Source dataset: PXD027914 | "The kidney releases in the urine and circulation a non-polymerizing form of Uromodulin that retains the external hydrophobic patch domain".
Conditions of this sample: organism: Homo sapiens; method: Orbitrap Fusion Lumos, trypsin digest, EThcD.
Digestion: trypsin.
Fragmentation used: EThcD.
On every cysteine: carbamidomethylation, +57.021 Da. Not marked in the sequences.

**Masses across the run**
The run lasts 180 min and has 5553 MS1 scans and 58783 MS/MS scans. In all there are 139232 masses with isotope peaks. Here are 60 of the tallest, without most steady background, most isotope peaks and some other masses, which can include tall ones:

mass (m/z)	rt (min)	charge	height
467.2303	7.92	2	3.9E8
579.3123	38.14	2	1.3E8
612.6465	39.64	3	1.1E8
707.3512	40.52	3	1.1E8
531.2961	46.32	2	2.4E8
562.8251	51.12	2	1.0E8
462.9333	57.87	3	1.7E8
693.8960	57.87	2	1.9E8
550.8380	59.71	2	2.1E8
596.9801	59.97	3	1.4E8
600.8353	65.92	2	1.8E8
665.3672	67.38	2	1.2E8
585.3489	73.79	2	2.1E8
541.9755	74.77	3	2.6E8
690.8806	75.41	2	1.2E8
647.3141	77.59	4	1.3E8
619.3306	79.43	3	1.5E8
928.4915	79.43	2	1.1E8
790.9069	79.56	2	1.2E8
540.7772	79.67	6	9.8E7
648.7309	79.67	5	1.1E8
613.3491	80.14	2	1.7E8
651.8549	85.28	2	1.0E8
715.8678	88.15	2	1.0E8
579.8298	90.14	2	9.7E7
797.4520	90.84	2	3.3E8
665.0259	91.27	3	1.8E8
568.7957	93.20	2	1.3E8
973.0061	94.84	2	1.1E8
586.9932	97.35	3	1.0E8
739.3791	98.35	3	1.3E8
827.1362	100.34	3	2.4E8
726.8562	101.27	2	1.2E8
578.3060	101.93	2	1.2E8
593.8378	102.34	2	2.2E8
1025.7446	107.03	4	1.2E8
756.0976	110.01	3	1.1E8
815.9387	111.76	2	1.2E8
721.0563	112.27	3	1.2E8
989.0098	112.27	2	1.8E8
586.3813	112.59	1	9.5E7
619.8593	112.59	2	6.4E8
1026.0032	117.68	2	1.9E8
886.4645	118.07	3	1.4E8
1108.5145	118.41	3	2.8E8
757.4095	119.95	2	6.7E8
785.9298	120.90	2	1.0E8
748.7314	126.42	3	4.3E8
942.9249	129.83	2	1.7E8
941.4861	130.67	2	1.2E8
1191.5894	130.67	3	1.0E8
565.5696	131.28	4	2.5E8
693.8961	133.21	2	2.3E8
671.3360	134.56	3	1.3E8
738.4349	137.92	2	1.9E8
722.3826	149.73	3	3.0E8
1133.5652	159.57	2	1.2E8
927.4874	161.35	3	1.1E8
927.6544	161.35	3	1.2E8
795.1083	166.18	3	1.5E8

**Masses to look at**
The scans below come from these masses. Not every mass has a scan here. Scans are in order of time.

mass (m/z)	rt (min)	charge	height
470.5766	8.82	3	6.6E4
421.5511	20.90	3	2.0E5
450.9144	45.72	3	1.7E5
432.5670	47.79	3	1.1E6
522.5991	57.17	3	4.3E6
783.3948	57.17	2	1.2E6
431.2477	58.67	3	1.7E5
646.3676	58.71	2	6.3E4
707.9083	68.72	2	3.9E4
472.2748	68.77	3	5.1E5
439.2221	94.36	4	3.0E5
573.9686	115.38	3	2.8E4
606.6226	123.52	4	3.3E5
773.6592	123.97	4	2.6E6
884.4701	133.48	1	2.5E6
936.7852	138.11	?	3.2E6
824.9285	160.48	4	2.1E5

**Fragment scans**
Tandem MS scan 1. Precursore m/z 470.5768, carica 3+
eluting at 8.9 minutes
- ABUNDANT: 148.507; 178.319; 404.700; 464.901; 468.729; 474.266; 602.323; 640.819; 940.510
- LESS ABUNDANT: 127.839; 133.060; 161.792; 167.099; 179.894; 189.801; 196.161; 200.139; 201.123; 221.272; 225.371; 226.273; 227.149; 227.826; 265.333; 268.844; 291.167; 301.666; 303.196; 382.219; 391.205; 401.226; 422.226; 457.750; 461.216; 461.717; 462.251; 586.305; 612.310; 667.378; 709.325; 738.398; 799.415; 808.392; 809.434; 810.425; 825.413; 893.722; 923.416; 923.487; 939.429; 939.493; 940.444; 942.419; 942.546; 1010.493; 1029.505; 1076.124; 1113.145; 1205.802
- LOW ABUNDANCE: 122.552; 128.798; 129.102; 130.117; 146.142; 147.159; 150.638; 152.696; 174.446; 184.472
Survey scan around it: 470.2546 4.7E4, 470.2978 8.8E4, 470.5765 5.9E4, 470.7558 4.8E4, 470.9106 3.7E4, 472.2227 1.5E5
Assignment: NIHTENVQGAAQK [0.99]
Matched peaks: y5 = 474.266, y6 = 602.323, y6²⁺ = 301.666, z4 = 401.226, z6 = 586.305, z8 = 799.415, z10 = 1029.505, b6 = 709.325, b7 = 808.392, b7²⁺ = 404.700, b8²⁺ = 468.729, c3 = 382.219, c5 = 612.310, c7 = 825.413, c9 = 1010.493, c12²⁺ = 640.819, y1-H2O = 129.102, a2 = 200.139, precursor-NH3³⁺ = 464.901

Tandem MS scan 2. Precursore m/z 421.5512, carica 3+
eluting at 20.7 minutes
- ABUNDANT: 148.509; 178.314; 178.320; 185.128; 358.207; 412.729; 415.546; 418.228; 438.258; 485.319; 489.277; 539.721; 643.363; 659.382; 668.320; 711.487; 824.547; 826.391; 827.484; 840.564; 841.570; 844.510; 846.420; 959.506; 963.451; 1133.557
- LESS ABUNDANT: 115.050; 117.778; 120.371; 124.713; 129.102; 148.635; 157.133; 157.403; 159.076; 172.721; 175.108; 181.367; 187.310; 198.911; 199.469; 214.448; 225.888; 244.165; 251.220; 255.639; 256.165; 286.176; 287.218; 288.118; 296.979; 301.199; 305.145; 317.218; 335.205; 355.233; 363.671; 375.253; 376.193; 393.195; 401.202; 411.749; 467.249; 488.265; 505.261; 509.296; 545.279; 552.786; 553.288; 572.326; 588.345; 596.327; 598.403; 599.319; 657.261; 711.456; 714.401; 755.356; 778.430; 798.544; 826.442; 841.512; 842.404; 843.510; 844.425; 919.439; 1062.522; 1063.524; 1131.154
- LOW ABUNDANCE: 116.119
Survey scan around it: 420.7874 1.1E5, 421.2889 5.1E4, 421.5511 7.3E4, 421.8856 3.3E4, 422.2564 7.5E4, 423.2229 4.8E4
Assignment: TGELSYSAHVAK [0.99]
Matched peaks: y3 = 317.218, y9²⁺ = 488.265, y10²⁺ = 552.786, z3 = 301.199, z4 = 438.258, z5 = 509.296, z6 = 596.327, z8 = 846.420, z9 = 959.506, b2 = 159.076, b3 = 288.118, b4 = 401.202, c3 = 305.145, c4 = 418.228, c5 = 505.261, c6 = 668.320, c7 = 755.356, c8 = 826.391, c9 = 963.451, c10 = 1062.522, c11 = 1133.557, y1-H2O = 129.102, y8-H2O = 844.425, precursor-H2O³⁺ = 415.546, y10²⁺ 13C = 553.288
Further peaks fit a co-eluting peptide: IAAVISNR (2+), giving b2 = 185.128, b3 = 256.165, b4 = 355.233, y3 = 376.193, y4 = 489.277, y5 = 588.345, y6 = 659.382

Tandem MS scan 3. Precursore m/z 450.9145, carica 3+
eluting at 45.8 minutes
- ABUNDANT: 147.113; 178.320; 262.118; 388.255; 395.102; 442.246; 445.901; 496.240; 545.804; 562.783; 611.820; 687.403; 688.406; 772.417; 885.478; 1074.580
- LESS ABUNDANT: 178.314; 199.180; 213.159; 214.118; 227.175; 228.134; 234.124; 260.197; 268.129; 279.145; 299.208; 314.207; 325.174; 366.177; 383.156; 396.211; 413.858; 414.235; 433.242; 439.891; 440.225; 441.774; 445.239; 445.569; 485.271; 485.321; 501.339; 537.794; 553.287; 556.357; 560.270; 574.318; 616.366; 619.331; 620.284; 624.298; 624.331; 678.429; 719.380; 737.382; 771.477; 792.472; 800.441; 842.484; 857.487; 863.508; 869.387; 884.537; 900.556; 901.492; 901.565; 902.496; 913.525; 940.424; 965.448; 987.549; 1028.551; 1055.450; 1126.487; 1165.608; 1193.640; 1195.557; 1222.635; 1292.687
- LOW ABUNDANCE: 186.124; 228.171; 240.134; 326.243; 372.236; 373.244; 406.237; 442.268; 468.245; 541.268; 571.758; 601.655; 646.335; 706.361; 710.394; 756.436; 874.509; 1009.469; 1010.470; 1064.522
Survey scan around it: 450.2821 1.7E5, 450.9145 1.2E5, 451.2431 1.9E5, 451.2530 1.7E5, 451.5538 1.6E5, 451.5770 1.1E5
Assignment: LIVTPHNAWGSR [0.90]
Matched peaks: y10²⁺ = 562.783, y11²⁺ = 619.331, z5 = 560.270, z9 = 1009.469, b2 = 227.175, b3 = 326.243, c6 = 678.429, c7 = 792.472, c8 = 863.508, c11 = 1193.640, z11+H = 1222.635, a2 = 199.180, precursor-NH3³⁺ = 445.239, z9 13C = 1010.470

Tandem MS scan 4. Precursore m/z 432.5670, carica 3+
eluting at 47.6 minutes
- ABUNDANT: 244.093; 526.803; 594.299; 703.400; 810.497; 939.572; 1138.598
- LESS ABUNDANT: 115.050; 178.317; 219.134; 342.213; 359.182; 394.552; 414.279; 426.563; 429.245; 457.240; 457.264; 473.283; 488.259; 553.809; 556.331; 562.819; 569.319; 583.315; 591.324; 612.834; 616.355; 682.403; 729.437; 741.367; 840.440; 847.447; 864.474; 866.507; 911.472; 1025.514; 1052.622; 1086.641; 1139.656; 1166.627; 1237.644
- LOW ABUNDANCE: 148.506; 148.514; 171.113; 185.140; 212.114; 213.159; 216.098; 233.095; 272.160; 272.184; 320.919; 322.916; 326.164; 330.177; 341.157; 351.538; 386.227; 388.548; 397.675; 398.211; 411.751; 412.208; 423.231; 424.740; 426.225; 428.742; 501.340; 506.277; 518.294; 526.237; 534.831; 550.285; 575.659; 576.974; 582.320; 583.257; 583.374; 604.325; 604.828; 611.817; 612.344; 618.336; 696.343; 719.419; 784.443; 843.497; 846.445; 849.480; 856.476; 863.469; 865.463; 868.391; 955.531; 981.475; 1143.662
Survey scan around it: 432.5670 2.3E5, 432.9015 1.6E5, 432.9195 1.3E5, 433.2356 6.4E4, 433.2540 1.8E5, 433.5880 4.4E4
Assignment: GGEPVHFVANIR [0.99]
Matched peaks: y4 = 473.283, y6 = 719.419, y7 = 856.476, y7²⁺ = 428.742, y9²⁺ = 526.803, y9³⁺ = 351.538, y10²⁺ = 591.324, y10³⁺ = 394.552, z2 = 272.184, z3 = 386.227, z4 = 457.264, z5 = 556.331, z6 = 703.400, z10²⁺ = 583.315, b2 = 115.050, b3 = 244.093, b8²⁺ = 412.208, c5 = 457.240, c6 = 594.299, c7 = 741.367, c8 = 840.440, c9 = 911.472, c10 = 1025.514, c11 = 1138.598, y9-NH3²⁺ = 518.294, y10-H2O²⁺ = 582.320, z10+H = 1166.627, a3 = 216.098, precursor-H2O³⁺ = 426.563, internal-VA = 171.113

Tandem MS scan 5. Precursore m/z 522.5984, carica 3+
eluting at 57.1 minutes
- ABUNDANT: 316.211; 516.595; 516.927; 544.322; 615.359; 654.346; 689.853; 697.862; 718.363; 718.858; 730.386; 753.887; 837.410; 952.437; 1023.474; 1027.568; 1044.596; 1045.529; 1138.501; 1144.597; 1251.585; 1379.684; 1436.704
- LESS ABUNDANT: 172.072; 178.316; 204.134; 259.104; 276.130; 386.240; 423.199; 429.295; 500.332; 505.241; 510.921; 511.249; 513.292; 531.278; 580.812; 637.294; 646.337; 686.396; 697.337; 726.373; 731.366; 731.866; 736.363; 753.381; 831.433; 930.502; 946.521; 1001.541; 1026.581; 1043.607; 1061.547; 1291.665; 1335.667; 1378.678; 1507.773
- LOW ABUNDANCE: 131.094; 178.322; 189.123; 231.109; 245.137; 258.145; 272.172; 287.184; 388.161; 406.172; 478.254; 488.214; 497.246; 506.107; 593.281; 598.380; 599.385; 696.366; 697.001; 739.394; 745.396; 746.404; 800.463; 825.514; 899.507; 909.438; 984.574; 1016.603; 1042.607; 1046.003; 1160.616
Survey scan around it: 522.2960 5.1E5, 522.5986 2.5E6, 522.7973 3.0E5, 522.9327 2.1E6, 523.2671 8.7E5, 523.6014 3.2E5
Assignment: NGSFVDVTDADLKGK [0.99]
Matched peaks: y2 = 204.134, y7 = 746.404, y9 = 946.521, y10 = 1061.547, y10²⁺ = 531.278, y11 = 1160.616, y11²⁺ = 580.812, y12²⁺ = 654.346, y13²⁺ = 697.862, y14²⁺ = 726.373, z1 = 131.094, z3 = 316.211, z4 = 429.295, z5 = 544.322, z6 = 615.359, z7 = 730.386, z8 = 831.433, z9 = 930.502, z10 = 1045.529, z11 = 1144.597, z12 = 1291.665, z12²⁺ = 646.337, z13²⁺ = 689.853, z14²⁺ = 718.363, b2 = 172.072, b3 = 259.104, b4 = 406.172, b5 = 505.241, c3 = 276.130, c4 = 423.199, c6 = 637.294, c7 = 736.363, c8 = 837.410, c9 = 952.437, c10 = 1023.474, c11 = 1138.501, c12 = 1251.585, c13 = 1379.684, c14 = 1436.704, c14²⁺ = 718.858, z2+H = 189.123, b4-H2O = 388.161, b5-NH3 = 488.214, c13-H = 1378.678, a3 = 231.109, precursor-H2O³⁺ = 516.595, precursor-NH3³⁺ = 516.927

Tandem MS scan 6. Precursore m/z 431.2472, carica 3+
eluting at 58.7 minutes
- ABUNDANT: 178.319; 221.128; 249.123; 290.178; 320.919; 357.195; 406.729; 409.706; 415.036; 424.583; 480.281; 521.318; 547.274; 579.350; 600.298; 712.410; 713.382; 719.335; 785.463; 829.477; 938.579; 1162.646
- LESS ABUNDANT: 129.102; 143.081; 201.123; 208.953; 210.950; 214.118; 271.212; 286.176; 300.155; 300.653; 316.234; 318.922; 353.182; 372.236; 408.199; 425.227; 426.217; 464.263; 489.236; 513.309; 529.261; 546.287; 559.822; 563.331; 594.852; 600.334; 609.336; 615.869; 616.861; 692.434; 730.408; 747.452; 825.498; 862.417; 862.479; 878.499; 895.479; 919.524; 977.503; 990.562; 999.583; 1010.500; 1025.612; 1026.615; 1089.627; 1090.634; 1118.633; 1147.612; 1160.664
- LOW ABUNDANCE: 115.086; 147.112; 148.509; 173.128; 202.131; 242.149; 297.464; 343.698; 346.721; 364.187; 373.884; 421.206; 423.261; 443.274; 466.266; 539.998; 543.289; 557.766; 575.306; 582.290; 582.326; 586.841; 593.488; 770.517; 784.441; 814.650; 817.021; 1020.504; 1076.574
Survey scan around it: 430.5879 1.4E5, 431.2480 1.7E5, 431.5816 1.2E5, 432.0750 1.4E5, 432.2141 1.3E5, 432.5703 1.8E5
Assignment: KAVDDAIVGLYK [0.99]
Matched peaks: y1 = 147.112, y3 = 423.261, y4 = 480.281, y5 = 579.350, y5²⁺ = 290.178, y6 = 692.434, y6²⁺ = 346.721, y8 = 878.499, z4 = 464.263, z5 = 563.331, z7 = 747.452, z8 = 862.479, z9 = 977.503, z10 = 1076.574, z11 = 1147.612, b5 = 529.261, b6 = 600.298, b6²⁺ = 300.653, b7 = 713.382, b7²⁺ = 357.195, b8²⁺ = 406.729, c3 = 316.234, c5 = 546.287, c7 = 730.408, c8 = 829.477, c10 = 999.583, c11 = 1162.646, y1-H2O = 129.102, b6-H2O = 582.290, a3 = 271.212, internal-DAI = 300.155

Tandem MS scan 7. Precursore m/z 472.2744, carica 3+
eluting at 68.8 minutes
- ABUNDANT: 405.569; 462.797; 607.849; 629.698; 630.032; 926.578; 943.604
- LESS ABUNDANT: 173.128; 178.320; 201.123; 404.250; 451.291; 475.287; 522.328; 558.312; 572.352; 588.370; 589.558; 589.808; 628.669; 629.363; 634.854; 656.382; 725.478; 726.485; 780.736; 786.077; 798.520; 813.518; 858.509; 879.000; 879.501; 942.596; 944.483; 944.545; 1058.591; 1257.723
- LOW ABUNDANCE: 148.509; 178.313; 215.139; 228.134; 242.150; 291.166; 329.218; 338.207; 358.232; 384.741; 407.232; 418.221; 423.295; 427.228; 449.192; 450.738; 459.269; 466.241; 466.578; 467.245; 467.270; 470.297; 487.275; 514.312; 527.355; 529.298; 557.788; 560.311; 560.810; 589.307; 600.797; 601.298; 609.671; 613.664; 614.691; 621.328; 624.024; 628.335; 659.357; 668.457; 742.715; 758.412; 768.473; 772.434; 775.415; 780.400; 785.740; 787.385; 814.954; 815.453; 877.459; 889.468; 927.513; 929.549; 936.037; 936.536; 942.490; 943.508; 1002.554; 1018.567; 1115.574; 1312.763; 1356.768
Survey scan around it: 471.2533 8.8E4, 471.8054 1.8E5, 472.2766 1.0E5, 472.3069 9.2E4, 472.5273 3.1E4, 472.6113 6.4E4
Assignment: SLPVLMVTAEAKR [0.99]
Matched peaks: y9 = 1018.567, y11²⁺ = 607.849, y11³⁺ = 405.569, z3 = 358.232, z4 = 487.275, z5 = 558.312, z6 = 659.357, z8 = 889.468, z9 = 1002.554, z12²⁺ = 656.382, b2 = 201.123, c5 = 527.355, c8 = 858.509, c9 = 929.549, c10 = 1058.591, c12 = 1257.723, c12²⁺ = 629.363, z12+H = 1312.763, a2 = 173.128
Further peaks fit a co-eluting peptide: QLLLALGSK (2+), giving b2 = 242.150, y3 = 291.166, y4 = 404.250, y5 = 475.287, y6 = 588.370

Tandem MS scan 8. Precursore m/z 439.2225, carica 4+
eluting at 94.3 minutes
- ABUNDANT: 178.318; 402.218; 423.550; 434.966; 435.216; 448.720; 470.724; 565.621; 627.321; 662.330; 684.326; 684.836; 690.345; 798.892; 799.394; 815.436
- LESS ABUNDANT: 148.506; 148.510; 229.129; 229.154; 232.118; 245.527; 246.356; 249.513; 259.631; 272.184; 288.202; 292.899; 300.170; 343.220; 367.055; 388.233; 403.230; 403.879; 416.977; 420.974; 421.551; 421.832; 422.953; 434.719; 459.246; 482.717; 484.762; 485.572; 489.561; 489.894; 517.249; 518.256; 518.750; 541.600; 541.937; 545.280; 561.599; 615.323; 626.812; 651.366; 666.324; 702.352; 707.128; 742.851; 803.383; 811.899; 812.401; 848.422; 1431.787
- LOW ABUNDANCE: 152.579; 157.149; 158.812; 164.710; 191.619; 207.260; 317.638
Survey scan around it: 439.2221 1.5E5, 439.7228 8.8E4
Assignment: WLADYHHLSLDDLR [0.99]
Matched peaks: y2 = 288.202, y3 = 403.230, y4 = 518.256, y4²⁺ = 259.631, y8²⁺ = 484.762, y10³⁺ = 423.550, y12³⁺ = 485.572, z2 = 272.184, z5 = 615.323, z6 = 702.352, z7 = 815.436, z9²⁺ = 545.280, z10²⁺ = 626.812, z11²⁺ = 684.326, b2 = 300.170, b8²⁺ = 518.750, b12³⁺ = 489.561, c3 = 388.233, c5 = 666.324, c6 = 803.383, c7²⁺ = 470.724, c10²⁺ = 627.321, c11²⁺ = 684.836, c13²⁺ = 798.892, precursor-H2O⁴⁺ = 434.719, precursor-NH3⁴⁺ = 434.966, precursor-NH3⁴⁺ 13C = 435.216, b12³⁺ 13C = 489.894, c13²⁺ 13C = 799.394

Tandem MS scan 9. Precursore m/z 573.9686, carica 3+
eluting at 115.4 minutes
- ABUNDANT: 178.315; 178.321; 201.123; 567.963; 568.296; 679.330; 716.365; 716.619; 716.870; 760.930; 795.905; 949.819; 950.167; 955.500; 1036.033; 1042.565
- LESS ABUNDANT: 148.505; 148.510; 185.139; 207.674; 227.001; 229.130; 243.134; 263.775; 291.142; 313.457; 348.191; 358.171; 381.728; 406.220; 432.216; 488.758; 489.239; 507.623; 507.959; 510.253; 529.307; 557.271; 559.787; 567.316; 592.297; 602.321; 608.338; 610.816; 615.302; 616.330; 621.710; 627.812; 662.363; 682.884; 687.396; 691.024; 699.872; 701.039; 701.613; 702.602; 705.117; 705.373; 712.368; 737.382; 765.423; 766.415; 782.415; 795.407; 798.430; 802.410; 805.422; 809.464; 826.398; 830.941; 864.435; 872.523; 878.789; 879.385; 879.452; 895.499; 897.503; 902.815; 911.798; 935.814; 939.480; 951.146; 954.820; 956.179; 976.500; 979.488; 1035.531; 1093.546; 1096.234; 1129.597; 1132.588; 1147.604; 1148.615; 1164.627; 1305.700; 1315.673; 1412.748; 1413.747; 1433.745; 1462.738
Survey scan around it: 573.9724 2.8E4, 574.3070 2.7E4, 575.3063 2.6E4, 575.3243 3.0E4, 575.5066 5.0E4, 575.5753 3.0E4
Assignment: QYFTKPLFSWFQK [0.99]
Matched peaks: y7 = 955.500, z3 = 406.220, z4 = 592.297, z5 = 679.330, z6 = 826.398, z7 = 939.480, z9 = 1164.627, z11 = 1412.748, c4 = 557.271, c6 = 782.415, c7 = 895.499, c8 = 1042.565, c9 = 1129.597, c10 = 1315.673, c11 = 1462.738, c12²⁺ = 795.905, y8-NH3 = 1035.531, z11+H = 1413.747, precursor-H2O³⁺ = 567.963, precursor-NH3³⁺ = 568.296, internal-LFS = 348.191

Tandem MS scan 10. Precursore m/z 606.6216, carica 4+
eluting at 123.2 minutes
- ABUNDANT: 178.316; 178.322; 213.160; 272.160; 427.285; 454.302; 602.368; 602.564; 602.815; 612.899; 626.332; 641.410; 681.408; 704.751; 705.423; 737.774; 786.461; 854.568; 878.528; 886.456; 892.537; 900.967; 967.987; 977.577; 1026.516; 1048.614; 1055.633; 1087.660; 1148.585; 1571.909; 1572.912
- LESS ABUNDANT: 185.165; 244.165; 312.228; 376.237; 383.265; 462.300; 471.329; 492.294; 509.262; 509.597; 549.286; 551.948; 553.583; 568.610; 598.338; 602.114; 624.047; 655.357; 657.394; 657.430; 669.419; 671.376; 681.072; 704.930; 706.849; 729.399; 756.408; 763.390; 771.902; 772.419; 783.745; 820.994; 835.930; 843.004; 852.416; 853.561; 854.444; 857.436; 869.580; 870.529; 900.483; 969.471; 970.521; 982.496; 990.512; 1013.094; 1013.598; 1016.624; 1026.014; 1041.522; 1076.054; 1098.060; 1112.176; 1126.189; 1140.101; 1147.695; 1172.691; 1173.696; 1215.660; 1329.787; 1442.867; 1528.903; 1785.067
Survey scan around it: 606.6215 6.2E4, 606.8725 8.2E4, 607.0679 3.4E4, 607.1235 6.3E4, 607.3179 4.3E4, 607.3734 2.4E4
Assignment: LVVAATPIPHAEILELVKPTLAK [0.99]
Matched peaks: y6 = 657.430, y8 = 869.580, y11²⁺ = 612.899, y18³⁺ = 657.394, y19³⁺ = 681.072, y20³⁺ = 704.751, y21³⁺ = 737.774, y21⁴⁺ = 553.583, z6 = 641.410, z8 = 853.561, z8²⁺ = 427.285, z13²⁺ = 704.930, z16²⁺ = 878.528, z18²⁺ = 977.577, z19²⁺ = 1013.094, z20²⁺ = 1048.614, b2 = 213.160, b3 = 312.228, b4 = 383.265, b5 = 454.302, c5 = 471.329, c10 = 1016.624, c11 = 1087.660, c13 = 1329.787, c14 = 1442.867, c15 = 1571.909, c15²⁺ = 786.461, c16²⁺ = 843.004, c17²⁺ = 892.537, c20²⁺ = 1055.633, c21²⁺ = 1112.176, c22²⁺ = 1147.695, y15-H2O²⁺ = 820.994, z8+H = 854.568, a2 = 185.165, precursor-H2O⁴⁺ = 602.114, precursor-NH3⁴⁺ = 602.368, y19³⁺ 13C = 681.408, z19²⁺ 13C = 1013.598, c15 13C = 1572.912

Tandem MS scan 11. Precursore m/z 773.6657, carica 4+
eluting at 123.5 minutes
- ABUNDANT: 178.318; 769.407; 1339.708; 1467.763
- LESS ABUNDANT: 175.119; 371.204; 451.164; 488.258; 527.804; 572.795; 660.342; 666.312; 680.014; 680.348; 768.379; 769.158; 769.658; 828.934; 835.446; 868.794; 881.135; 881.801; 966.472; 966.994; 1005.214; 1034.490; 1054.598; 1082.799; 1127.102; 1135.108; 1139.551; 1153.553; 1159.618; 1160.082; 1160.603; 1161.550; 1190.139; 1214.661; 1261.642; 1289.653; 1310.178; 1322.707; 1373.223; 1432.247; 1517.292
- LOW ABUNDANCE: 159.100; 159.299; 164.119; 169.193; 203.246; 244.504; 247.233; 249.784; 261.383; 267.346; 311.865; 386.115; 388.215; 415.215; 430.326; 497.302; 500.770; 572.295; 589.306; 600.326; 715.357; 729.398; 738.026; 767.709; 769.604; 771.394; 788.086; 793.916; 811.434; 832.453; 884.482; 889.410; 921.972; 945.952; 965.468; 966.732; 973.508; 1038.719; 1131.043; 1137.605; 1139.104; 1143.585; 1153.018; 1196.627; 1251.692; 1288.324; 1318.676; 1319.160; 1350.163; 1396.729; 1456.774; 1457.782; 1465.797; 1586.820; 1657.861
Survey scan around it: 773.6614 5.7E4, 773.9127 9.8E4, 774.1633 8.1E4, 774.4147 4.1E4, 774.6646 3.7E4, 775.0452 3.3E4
Assignment: M(+15.99)IATSERPDIPVIEANANVPLLAATGNAAR [0.90]
Matched peaks: y1 = 175.119, y5 = 488.258, y6 = 589.306, y7 = 660.342, y11 = 1054.598, y11²⁺ = 527.804, z1 = 159.100, z4 = 415.215, z8 = 715.357, z13 = 1251.692, z26³⁺ = 881.801, c6 = 666.312, c9 = 1034.490, c13 = 1456.774, c15²⁺ = 828.934, c26²⁺ = 1339.708, c27²⁺ = 1396.729, c28²⁺ = 1432.247, c29²⁺ = 1467.763, y23-H2O²⁺ = 1135.108, precursor-H2O⁴⁺ = 769.158, precursor-NH3⁴⁺ = 769.407, precursor-NH3⁴⁺ 13C = 769.658, c13 13C = 1457.782

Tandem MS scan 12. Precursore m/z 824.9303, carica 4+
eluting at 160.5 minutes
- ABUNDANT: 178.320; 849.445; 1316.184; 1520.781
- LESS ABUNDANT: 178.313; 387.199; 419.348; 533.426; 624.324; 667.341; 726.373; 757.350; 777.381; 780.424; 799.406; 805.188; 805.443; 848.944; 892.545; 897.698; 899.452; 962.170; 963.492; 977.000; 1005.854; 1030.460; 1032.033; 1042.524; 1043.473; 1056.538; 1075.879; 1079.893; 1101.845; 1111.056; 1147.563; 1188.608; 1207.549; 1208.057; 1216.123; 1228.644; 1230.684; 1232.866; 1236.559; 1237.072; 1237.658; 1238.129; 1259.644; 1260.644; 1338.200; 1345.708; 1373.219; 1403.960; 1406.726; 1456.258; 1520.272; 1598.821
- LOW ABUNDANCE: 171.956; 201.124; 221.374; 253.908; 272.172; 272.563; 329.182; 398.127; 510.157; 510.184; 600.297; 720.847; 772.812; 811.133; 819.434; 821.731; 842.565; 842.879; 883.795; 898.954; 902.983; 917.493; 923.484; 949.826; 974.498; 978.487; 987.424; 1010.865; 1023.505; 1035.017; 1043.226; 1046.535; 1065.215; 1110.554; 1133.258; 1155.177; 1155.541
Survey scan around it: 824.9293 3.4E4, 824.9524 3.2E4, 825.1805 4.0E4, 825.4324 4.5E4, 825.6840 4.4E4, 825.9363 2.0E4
Assignment: SYQGTLLLISHDRDFLDAVVDNIAHVEQK [0.99]
Matched peaks: y15²⁺ = 849.445, y18²⁺ = 1042.524, y19²⁺ = 1111.056, z5 = 624.324, z16²⁺ = 898.954, z17²⁺ = 977.000, z22²⁺ = 1259.644, z23²⁺ = 1316.184, z27³⁺ = 1010.865, z28³⁺ = 1065.215, b18²⁺ = 1023.505, c6 = 667.341, c7 = 780.424, c11 = 1230.684, c12 = 1345.708, c18²⁺ = 1032.033, c21²⁺ = 1188.608, c27²⁺ = 1520.272, c28³⁺ = 1056.538, c27²⁺ 13C = 1520.781

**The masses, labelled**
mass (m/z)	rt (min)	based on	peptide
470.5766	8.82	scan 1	NIHTENVQGAAQK
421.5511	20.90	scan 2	TGELSYSAHVAK
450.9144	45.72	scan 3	LIVTPHNAWGSR
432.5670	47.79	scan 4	GGEPVHFVANIR
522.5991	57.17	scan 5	NGSFVDVTDADLKGK
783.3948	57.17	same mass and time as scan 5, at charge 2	NGSFVDVTDADLKGK
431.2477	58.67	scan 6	KAVDDAIVGLYK
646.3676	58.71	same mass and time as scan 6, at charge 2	KAVDDAIVGLYK
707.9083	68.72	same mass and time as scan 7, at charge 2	SLPVLMVTAEAKR
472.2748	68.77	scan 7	SLPVLMVTAEAKR
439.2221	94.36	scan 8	WLADYHHLSLDDLR
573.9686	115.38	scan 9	QYFTKPLFSWFQK
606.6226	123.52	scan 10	LVVAATPIPHAEILELVKPTLAK
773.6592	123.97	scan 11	M(+15.99)IATSERPDIPVIEANANVPLLAATGNAAR
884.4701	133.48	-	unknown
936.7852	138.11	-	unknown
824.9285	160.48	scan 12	SYQGTLLLISHDRDFLDAVVDNIAHVEQK